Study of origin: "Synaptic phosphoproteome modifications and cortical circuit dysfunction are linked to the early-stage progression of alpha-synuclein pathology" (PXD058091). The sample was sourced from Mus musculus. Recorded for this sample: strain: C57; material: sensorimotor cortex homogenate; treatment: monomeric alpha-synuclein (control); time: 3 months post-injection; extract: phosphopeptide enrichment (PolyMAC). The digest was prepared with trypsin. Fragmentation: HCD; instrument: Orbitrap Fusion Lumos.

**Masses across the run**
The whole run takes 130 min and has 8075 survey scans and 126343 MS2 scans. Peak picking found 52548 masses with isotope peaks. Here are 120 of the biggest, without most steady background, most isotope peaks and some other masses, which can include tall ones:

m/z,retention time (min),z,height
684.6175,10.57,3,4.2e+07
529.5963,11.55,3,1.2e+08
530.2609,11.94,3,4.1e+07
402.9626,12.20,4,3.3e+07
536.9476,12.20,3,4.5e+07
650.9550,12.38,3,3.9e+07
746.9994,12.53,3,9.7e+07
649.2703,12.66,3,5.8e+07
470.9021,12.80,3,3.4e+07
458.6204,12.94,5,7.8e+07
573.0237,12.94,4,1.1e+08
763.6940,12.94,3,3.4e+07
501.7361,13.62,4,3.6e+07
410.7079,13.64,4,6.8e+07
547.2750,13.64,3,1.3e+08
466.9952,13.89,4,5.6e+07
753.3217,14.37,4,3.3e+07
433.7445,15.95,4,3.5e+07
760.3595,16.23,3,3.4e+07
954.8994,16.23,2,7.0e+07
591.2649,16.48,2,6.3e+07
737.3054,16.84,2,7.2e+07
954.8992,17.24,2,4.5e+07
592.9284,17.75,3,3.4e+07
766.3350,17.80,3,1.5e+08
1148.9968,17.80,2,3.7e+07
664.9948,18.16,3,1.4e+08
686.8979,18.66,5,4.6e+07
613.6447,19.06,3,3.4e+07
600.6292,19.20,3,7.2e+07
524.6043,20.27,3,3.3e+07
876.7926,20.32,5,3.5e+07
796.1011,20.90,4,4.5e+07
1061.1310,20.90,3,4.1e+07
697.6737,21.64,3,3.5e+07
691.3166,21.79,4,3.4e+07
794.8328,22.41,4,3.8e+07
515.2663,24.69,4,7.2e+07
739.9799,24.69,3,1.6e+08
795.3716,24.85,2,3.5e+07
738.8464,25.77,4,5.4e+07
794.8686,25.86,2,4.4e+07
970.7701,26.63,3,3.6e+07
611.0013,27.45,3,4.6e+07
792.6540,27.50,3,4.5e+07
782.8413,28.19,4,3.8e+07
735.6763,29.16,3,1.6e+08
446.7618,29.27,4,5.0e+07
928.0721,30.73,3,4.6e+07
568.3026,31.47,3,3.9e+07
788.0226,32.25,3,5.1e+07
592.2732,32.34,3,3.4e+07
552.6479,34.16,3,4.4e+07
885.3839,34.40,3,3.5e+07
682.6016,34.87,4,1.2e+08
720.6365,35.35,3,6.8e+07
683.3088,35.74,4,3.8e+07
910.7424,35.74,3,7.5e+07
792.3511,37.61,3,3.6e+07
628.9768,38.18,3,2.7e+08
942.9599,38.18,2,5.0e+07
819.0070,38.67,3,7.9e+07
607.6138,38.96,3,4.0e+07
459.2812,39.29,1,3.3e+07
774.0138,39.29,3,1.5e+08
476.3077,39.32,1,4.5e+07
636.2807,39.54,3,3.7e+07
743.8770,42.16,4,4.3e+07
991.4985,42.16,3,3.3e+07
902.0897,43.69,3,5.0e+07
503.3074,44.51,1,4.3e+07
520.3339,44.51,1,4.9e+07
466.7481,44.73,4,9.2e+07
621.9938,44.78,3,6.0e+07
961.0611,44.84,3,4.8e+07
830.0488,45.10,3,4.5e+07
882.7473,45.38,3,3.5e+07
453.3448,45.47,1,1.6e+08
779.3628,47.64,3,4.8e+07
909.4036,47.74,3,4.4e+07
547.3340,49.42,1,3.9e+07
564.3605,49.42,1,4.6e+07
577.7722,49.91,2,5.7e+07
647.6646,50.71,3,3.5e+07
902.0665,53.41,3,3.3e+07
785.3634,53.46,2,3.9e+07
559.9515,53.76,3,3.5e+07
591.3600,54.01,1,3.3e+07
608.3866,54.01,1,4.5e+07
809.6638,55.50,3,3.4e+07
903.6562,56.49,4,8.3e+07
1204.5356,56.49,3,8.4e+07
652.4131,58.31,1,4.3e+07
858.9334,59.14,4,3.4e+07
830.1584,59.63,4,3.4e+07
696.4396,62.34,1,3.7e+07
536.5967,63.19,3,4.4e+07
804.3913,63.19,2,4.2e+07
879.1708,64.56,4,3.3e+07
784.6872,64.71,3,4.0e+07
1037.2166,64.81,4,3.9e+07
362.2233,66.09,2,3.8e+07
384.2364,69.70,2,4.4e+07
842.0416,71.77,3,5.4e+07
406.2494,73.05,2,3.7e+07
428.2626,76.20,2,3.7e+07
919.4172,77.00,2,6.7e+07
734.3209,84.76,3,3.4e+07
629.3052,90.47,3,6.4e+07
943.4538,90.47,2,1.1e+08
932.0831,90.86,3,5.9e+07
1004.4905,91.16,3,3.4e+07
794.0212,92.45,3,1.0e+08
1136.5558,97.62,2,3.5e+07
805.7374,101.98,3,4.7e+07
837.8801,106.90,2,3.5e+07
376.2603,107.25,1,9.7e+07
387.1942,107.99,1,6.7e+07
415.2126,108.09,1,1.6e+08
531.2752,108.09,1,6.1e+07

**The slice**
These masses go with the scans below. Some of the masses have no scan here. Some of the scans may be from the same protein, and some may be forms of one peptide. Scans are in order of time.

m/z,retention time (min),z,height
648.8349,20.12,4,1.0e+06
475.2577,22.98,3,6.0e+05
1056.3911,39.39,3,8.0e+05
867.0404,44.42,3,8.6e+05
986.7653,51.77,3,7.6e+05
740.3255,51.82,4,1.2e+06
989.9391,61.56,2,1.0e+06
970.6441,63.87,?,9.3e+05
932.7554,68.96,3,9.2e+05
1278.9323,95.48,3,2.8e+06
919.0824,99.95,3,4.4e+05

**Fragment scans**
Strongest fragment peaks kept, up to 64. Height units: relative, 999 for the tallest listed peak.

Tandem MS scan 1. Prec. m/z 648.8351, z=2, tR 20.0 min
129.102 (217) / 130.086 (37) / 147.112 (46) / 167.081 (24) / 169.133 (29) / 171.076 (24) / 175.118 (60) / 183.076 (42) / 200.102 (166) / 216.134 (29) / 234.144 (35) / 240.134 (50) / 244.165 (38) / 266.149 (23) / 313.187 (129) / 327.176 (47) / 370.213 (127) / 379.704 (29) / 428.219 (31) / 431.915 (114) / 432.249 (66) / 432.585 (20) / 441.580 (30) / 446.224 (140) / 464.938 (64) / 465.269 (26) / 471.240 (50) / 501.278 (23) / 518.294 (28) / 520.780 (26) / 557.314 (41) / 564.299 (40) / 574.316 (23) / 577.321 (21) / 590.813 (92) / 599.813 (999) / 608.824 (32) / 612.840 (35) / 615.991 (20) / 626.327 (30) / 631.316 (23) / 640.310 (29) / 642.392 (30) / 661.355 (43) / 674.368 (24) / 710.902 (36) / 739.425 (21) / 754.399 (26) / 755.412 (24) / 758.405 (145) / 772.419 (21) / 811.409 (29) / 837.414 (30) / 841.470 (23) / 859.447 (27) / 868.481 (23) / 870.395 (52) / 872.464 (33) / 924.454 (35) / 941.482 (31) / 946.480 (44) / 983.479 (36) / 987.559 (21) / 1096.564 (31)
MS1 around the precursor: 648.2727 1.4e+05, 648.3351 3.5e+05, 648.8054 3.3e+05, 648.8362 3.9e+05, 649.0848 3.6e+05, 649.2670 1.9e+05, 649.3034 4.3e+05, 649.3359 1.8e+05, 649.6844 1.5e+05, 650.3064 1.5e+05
Peak labels:
y(1)	175.118
b(7)	661.355
b(6)	564.299
b(2)	216.134
parent-NH3^2	640.310
Sequence: KSGHPGPSMRSR (prob. 40%)
Source protein: Centrobin (Cntrob, Q8CB62), if the peptide is right

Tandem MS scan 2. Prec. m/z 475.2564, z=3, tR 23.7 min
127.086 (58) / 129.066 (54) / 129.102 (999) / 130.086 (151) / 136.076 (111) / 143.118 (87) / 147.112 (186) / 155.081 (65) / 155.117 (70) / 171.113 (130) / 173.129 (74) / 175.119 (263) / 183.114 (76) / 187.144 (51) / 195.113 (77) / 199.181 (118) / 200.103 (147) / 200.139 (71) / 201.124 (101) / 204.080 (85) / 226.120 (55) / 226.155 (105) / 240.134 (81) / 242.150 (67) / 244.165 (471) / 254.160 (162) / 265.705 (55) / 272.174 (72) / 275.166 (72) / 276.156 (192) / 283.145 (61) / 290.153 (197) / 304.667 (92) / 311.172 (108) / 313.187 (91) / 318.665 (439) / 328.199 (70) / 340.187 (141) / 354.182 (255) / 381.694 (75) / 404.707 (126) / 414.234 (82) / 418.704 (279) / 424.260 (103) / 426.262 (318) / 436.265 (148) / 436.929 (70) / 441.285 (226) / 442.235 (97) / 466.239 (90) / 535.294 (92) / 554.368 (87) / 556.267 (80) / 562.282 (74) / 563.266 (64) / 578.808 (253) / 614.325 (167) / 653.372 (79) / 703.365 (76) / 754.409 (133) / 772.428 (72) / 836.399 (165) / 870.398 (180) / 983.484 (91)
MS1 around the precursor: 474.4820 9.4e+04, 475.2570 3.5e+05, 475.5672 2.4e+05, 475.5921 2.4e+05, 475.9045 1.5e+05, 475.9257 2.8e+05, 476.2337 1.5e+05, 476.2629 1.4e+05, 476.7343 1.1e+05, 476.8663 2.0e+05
Peak labels:
y(1)-H2O	129.102
y(2)	244.165
b(4)	441.285
y(1)	147.112
y(7)	870.398
y(1)-NH3	130.086
b(3)-NH3	311.172
y(2)-H2O	226.155
b(4)-NH3	424.260
y(3)-H3PO4	313.187
y(8)	983.484
b(5)	554.368
y(4)-H3PO4	414.234
b(2)-NH3	183.114
y(7)-H3PO4	772.428
b(2)	200.139
b(3)	328.199
Sequence: KAQIITEKTS(ph)PK (prob. 90%) or KAQIITEKT(ph)SPK (prob. 5%)
The site of the modification is ambiguous.
Source protein: Reticulon-4 (Rtn4, Q99P72)

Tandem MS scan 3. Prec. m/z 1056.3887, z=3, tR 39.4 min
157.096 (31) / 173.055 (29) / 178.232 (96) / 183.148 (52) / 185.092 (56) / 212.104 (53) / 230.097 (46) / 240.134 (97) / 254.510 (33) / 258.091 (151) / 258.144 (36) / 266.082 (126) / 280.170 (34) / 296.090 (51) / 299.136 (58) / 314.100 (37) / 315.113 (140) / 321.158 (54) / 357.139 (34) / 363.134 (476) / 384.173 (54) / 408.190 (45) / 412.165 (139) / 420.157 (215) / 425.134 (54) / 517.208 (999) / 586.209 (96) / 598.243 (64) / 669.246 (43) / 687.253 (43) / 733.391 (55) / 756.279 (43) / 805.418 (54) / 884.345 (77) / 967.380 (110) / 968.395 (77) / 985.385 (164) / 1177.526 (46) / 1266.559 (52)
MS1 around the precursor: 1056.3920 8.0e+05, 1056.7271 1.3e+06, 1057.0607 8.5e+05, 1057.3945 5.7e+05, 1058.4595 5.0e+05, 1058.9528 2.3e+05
Peak labels:
y(5)	517.208
y(3)	363.134
y(4)	420.157
b(11)	985.385
int(PC(cam))	258.091
int(GPC(cam))	315.113
int(PGPC(cam))	412.165
y(2)	266.082
b(11)-H2O	967.380
b(10)	884.345
b(6)	598.243
b(3)	299.136
b(2)	185.092
int(PN)	212.104
b(14)	1266.559
b(13)-H2O	1177.526
int(PC(cam)-CO)	230.097
int(PSDG)	357.139
a(2)	157.096
int(DG)	173.055
Sequence: SPNPSDGGGDTPLAQS(ph)DEEDGDDGGAEPGPC(cam)S (prob. 90%)
Source protein: Dysbindin domain-containing protein 2 (Dbndd2, Q9CRD4)

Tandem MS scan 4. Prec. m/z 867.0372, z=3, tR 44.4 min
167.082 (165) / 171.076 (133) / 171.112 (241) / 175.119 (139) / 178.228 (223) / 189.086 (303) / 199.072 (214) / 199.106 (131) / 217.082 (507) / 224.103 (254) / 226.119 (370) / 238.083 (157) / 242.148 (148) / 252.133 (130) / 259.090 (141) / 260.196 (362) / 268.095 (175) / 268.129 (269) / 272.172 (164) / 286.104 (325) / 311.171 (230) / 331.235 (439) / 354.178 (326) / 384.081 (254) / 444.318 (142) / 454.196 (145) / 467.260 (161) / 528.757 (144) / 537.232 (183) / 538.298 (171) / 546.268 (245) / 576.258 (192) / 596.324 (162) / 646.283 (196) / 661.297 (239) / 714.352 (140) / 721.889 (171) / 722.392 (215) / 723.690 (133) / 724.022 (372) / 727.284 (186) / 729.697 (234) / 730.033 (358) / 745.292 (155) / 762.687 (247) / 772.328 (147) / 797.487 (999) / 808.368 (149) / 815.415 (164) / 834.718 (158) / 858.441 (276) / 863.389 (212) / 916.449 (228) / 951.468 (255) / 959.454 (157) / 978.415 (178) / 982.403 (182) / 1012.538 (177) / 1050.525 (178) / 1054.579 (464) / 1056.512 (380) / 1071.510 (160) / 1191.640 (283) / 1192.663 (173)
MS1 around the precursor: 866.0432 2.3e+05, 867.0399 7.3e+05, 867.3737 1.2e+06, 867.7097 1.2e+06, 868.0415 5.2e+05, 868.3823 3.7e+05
Peak labels:
y(7)	797.487
b(2)	217.082
y(9)	1054.579
y(3)	331.235
y(2)	260.196
int(QPQ)	354.178
b(3)-H3PO4	286.104
a(2)	189.086
y(10)	1191.640
b(3)	384.081
y(16)^2	916.449
b(2)-H2O	199.072
int(PQQIA)	538.298
y(14)^2	815.415
y(10)^2	596.324
int(PQQI)	467.260
y(4)	444.318
Sequence: SES(ph)PTADSDAS(ph)SLHEQPQQIAIK (prob. 35%) or SES(ph)PTADSDASS(ph)LHEQPQQIAIK (prob. 30%) or SES(ph)PTADS(ph)DASSLHEQPQQIAIK (prob. 10%)
The site of the modification is ambiguous.
Source protein: Microfibrillar-associated protein 3-like (Mfap3l, Q9D3X9), if the peptide is right

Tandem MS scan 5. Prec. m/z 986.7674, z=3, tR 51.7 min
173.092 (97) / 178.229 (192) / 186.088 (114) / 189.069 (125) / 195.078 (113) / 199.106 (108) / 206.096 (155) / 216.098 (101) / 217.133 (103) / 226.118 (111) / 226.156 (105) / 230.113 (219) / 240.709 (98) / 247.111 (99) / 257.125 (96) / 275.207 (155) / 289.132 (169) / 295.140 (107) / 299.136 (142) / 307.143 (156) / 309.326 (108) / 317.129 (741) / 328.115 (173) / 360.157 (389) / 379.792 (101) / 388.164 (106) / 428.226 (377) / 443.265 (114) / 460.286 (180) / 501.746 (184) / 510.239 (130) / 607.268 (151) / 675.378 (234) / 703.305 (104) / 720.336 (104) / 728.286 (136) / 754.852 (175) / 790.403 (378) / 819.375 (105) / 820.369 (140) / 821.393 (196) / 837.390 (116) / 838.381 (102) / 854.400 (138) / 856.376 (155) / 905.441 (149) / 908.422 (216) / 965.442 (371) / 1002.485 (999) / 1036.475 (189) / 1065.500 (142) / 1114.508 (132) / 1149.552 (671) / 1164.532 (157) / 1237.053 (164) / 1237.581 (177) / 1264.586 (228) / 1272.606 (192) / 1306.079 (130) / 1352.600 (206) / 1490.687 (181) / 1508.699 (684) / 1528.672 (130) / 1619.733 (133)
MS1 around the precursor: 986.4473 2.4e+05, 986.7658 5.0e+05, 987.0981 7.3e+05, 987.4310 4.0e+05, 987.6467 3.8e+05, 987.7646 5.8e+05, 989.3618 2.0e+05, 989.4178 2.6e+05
Peak labels:
y(9)	1002.485
b(3)	317.129
y(13)	1508.699
y(10)	1149.552
int(PFD)	360.157
y(7)	790.403
y(6)	675.378
y(11)	1264.586
b(14)-H3PO4	1352.600
y(9)^2	501.746
y(13)-H2O	1490.687
y(4)	460.286
y(13)^2	754.852
int(PDD)	328.115
a(3)	289.132
b(17)-H3PO4^2	856.376
y(2)	275.207
y(15)^2	854.400
y(14)-NH3	1619.733
b(2)	189.069
int(GQ)	186.088
y(4)-NH3	443.265
int(QP)	226.118
b(4)	388.164
int(SQ)	216.098
int(GQA)	257.125
Sequence: MGQAGSTIS(ph)NSHAQPFDFPDDSQNAKK (prob. 40%) or MGQAGSTISNS(ph)HAQPFDFPDDSQNAKK (prob. 30%) or MGQAGS(ph)TISNSHAQPFDFPDDSQNAKK (prob. 15%) or MGQAGST(ph)ISNSHAQPFDFPDDSQNAKK (prob. 10%)
The site of the modification is ambiguous.
Source protein: Gap junction alpha-1 protein (Gja1, P23242)

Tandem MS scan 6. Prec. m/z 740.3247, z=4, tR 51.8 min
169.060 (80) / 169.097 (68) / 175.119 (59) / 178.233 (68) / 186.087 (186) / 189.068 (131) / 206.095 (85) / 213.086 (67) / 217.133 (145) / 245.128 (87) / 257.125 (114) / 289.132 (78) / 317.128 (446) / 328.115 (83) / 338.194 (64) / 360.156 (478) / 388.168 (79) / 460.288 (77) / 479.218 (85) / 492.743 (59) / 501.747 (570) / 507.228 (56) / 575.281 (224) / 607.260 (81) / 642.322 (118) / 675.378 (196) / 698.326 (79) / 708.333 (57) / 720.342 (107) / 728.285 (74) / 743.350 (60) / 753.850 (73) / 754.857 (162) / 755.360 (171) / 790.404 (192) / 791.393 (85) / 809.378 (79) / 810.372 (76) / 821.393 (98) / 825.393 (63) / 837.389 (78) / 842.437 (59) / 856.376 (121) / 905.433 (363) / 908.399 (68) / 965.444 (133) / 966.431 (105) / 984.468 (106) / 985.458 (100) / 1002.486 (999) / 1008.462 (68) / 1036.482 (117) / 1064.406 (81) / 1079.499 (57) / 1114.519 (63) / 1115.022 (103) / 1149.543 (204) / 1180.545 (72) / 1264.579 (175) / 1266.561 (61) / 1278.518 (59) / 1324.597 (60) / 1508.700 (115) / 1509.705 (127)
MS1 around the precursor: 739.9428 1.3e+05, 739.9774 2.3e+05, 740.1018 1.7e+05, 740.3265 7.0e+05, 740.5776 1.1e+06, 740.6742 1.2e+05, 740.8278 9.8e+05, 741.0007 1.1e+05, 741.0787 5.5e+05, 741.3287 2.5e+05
Peak labels:
y(9)	1002.486
y(9)^2	501.747
int(PFD)	360.156
b(3)	317.128
y(8)	905.433
y(10)^2	575.281
y(6)	675.378
y(7)	790.404
int(GQ)	186.087
y(11)	1264.579
y(13)^2 13C	755.360
y(13)^2	754.857
int(PF-CO)	217.133
b(2)	189.068
y(13) 13C	1509.705
b(17)-H3PO4^2	856.376
y(13)	1508.700
int(GQA)	257.125
y(9)-H2O	984.468
y(20)-H3PO4^2 13C	1115.022
y(9)-NH3	985.458
int(PF)	245.128
int(PDD)	328.115
b(4)	388.168
a(3)	289.132
y(4)	460.288
y(14)-NH3^2	810.372
int(PD)	213.086
y(6)^2	338.194
y(20)-H3PO4^2	1114.519
y(9)-H2O^2	492.743
Sequence: MGQAGSTIS(ph)NSHAQPFDFPDDSQNAKK (prob. 50%) or MGQAGSTISNS(ph)HAQPFDFPDDSQNAKK (prob. 25%) or MGQAGS(ph)TISNSHAQPFDFPDDSQNAKK (prob. 15%) or MGQAGST(ph)ISNSHAQPFDFPDDSQNAKK (prob. 10%)
The site of the modification is ambiguous.
Source protein: Gap junction alpha-1 protein (Gja1, P23242)

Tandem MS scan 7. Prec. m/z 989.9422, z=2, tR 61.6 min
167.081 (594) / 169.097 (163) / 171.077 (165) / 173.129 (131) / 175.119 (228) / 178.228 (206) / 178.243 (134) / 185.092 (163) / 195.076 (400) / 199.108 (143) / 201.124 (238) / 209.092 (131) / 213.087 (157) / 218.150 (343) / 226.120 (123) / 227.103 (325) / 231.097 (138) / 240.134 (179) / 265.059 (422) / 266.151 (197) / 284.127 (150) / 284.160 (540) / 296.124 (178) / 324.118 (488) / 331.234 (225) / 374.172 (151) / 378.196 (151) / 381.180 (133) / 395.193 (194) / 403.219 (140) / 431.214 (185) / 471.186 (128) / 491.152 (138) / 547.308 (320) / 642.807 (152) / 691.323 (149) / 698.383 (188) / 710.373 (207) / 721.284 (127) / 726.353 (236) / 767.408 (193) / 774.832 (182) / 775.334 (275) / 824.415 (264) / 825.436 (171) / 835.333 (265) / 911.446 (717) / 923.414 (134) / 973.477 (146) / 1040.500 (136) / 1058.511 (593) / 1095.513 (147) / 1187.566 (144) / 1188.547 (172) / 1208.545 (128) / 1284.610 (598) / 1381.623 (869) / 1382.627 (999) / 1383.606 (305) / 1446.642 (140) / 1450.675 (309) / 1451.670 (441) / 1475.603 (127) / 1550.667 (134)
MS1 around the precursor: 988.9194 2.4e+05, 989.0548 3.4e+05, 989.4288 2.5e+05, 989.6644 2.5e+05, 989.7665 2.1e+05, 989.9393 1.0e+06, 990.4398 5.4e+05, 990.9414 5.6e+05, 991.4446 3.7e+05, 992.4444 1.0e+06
Peak labels:
y(8)	911.446
y(11)	1284.610
y(9)	1058.511
b(3)-H2O	284.160
y(13)-H3PO4 13C	1451.670
y(2)	218.150
y(5)	547.308
y(13)-H3PO4	1450.675
y(13)^2 13C	775.334
y(7)	824.415
b(2)	201.124
y(3)	331.234
y(6)	710.373
b(4)	431.214
y(13)^2	774.832
y(11)^2	642.807
int(PEF)	374.172
y(10)	1187.566
a(4)	403.219
int(EPS(ph)P)	491.152
y(9)-H2O	1040.500
b(14)-H3PO4	1550.667
a(2)	173.129
Sequence: LSTEPS(ph)PEFSNYSEIAK (prob. 98%)
Source protein: Reticulon-4 (Rtn4, Q99P72)

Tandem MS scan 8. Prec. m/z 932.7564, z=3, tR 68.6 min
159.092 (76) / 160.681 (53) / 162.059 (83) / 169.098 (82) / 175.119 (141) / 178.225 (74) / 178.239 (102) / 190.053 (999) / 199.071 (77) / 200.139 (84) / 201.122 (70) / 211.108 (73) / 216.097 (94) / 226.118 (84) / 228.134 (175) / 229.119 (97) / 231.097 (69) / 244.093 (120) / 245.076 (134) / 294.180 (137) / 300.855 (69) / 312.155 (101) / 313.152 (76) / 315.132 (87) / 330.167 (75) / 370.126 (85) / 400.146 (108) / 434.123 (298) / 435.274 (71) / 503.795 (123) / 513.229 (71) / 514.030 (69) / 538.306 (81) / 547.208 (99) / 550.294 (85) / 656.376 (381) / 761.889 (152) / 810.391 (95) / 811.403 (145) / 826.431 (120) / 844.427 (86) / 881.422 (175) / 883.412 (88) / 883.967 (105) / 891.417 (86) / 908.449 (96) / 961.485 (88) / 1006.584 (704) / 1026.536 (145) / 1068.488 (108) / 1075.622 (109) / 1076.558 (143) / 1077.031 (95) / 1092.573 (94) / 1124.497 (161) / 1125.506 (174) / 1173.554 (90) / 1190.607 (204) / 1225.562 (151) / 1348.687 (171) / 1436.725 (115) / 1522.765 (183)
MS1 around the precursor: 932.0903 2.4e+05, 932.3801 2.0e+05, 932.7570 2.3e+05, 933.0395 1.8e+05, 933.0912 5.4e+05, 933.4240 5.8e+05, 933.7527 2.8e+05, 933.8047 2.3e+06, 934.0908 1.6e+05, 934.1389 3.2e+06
Peak labels:
b(1)	190.053
y(9)	1006.584
y(6)	656.376
b(3)	434.123
y(15)-H3PO4	1522.765
y(13)-H3PO4	1348.687
y(15)-H3PO4^2	761.889
y(2)	294.180
int(ED)	245.076
y(9)^2	503.795
int(DQ)	244.093
b(4)	547.208
int(DI)	229.119
int(QS)	216.097
y(22)-NH3^2	1173.554
b(3)-CH4SO	370.126
a(1)	162.059
int(PA)	169.098
y(10)-H3PO4^2	538.306
int(SL)	201.122
Sequence: (ac)-M(ox)EDIDQSSLVSSSADS(ph)PPRPPPAFK (prob. 90%)
Source protein: Reticulon-4 (Rtn4, Q99P72)

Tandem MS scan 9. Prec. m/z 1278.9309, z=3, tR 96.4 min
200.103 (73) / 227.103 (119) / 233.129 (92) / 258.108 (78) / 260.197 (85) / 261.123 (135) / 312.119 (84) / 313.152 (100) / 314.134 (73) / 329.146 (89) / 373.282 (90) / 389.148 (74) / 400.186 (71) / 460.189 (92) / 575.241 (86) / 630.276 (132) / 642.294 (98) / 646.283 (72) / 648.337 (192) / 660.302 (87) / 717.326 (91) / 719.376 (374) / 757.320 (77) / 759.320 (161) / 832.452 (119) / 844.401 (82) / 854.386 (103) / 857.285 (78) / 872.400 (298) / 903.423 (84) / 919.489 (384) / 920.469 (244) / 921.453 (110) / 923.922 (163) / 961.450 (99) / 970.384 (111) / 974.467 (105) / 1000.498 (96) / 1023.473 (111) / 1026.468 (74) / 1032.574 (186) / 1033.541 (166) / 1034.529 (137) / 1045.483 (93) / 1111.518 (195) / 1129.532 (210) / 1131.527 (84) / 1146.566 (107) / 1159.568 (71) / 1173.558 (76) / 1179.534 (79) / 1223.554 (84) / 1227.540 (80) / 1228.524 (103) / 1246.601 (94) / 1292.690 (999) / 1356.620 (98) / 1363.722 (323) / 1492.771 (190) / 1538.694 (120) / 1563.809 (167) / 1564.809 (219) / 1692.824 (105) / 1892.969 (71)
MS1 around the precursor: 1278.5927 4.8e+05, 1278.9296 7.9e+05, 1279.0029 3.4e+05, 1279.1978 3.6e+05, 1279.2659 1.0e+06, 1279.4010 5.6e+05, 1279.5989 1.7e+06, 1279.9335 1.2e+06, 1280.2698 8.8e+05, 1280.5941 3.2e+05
Peak labels:
y(11)	1292.690
y(8)	919.489
y(6)	719.376
y(12)	1363.722
b(8)-H3PO4	872.400
y(14) 13C	1564.809
b(10)-H3PO4	1129.532
y(5)	648.337
y(13)	1492.771
y(9)	1032.574
y(14)	1563.809
b(7)-H3PO4	759.320
int(PY)	261.123
b(6)-H3PO4	630.276
int(EP)	227.103
y(7)	832.452
b(8)	970.384
y(15)	1692.824
b(9)-H3PO4	1000.498
int(IAC(cam)D)	460.189
int(PY-CO)	233.129
y(3)	373.282
int(AQE)	329.146
int(PESFN)	575.241
y(2)	260.197
b(7)	857.285
int(QE)	258.108
int(C(cam)DL)	389.148
int(PES)	314.134
int(AQ)	200.103
int(PESFNA)	646.283
Sequence: T(ph)SDSKEEIKEPESFNAAAQEAEAPYISIAC(cam)DLIK (prob. 40%) or TSDS(ph)KEEIKEPESFNAAAQEAEAPYISIAC(cam)DLIK (prob. 30%) or TS(ph)DSKEEIKEPESFNAAAQEAEAPYISIAC(cam)DLIK (prob. 25%)
The site of the modification is ambiguous.
Source protein: Reticulon-4 (Rtn4, Q99P72)

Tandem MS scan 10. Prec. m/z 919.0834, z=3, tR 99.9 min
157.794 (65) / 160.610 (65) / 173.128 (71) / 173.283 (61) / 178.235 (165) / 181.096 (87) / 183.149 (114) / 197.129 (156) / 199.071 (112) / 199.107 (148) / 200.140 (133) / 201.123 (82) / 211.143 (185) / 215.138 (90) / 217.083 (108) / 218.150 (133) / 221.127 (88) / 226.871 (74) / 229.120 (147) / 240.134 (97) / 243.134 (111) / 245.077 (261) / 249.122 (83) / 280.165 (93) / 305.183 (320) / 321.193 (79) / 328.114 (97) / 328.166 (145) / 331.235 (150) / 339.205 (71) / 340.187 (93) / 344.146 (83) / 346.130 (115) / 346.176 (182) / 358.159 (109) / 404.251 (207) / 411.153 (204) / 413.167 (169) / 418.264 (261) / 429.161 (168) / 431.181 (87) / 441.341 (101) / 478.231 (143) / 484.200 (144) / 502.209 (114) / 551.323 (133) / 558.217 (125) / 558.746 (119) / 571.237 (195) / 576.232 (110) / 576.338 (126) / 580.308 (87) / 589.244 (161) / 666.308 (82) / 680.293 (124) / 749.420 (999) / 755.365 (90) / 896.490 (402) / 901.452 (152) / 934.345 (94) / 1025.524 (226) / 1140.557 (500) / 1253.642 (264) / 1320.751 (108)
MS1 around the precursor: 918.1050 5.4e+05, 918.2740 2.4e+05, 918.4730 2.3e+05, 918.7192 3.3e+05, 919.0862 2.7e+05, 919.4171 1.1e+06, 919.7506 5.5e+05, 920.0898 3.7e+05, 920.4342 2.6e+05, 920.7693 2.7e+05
Peak labels:
y(7)	749.420
y(10)	1140.557
y(8)	896.490
y(3)	305.183
y(11)	1253.642
int(DE)	245.077
y(9)	1025.524
y(4)	404.251
int(PI)	211.143
int(FPT)	346.176
b(4)-H2O	429.161
int(PT)	199.107
int(ID)	229.120
int(FPT-H2O)	328.166
y(5)	551.323
y(2)-H2O	200.140
y(2)	218.150
int(PI-CO)	183.149
b(2)-H2O	199.071
int(IE)	243.134
b(5)-H2O	576.232
int(IDE)	358.159
b(2)	217.083
b(3)-H2O	328.114
int(PIE)	340.187
int(IE-CO)	215.138
int(TF-CO)	221.127
int(PT-H2O)	181.096
int(TF)	249.122
y(2)-NH3	201.123
Sequence: ESETFSDSS(ph)PIEIIDEFPTFVSAK (prob. 65%) or ESETFSDS(ph)SPIEIIDEFPTFVSAK (prob. 15%) or ESETFS(ph)DSSPIEIIDEFPTFVSAK (prob. 5%)
The site of the modification is ambiguous.
Source protein: Reticulon-4 (Rtn4, Q99P72)

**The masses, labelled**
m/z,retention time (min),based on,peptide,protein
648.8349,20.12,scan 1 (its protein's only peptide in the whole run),KSGHPGPSMRSR (only a guess),"Cntrob, if the peptide is right (rests on one peptide)"
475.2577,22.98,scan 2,KAQIITEKTS(ph)PK (site uncertain),Rtn4
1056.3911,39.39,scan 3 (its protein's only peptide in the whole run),SPNPSDGGGDTPLAQS(ph)DEEDGDDGGAEPGPC(cam)S,Dbndd2 (rests on one peptide)
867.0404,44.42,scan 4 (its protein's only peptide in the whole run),SES(ph)PTADSDAS(ph)SLHEQPQQIAIK (only a guess),"Mfap3l, if the peptide is right (rests on one peptide)"
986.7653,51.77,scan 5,MGQAGSTIS(ph)NSHAQPFDFPDDSQNAKK (site uncertain),Gja1
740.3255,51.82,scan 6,MGQAGSTIS(ph)NSHAQPFDFPDDSQNAKK (site uncertain),Gja1
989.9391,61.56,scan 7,LSTEPS(ph)PEFSNYSEIAK,Rtn4
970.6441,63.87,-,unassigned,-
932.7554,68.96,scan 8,(ac)-M(ox)EDIDQSSLVSSSADS(ph)PPRPPPAFK,Rtn4
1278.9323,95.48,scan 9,T(ph)SDSKEEIKEPESFNAAAQEAEAPYISIAC(cam)DLIK (site uncertain),Rtn4
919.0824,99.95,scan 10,ESETFSDSS(ph)PIEIIDEFPTFVSAK (site uncertain),Rtn4

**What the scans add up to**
- Scans 2, 7, 8, 9 and 10: 5 peptides of Reticulon-4 (Rtn4, Q99P72). These scans cover residues 1-25, 480-491, 648-681, 685-701 and 831-854 of its 1162 residues.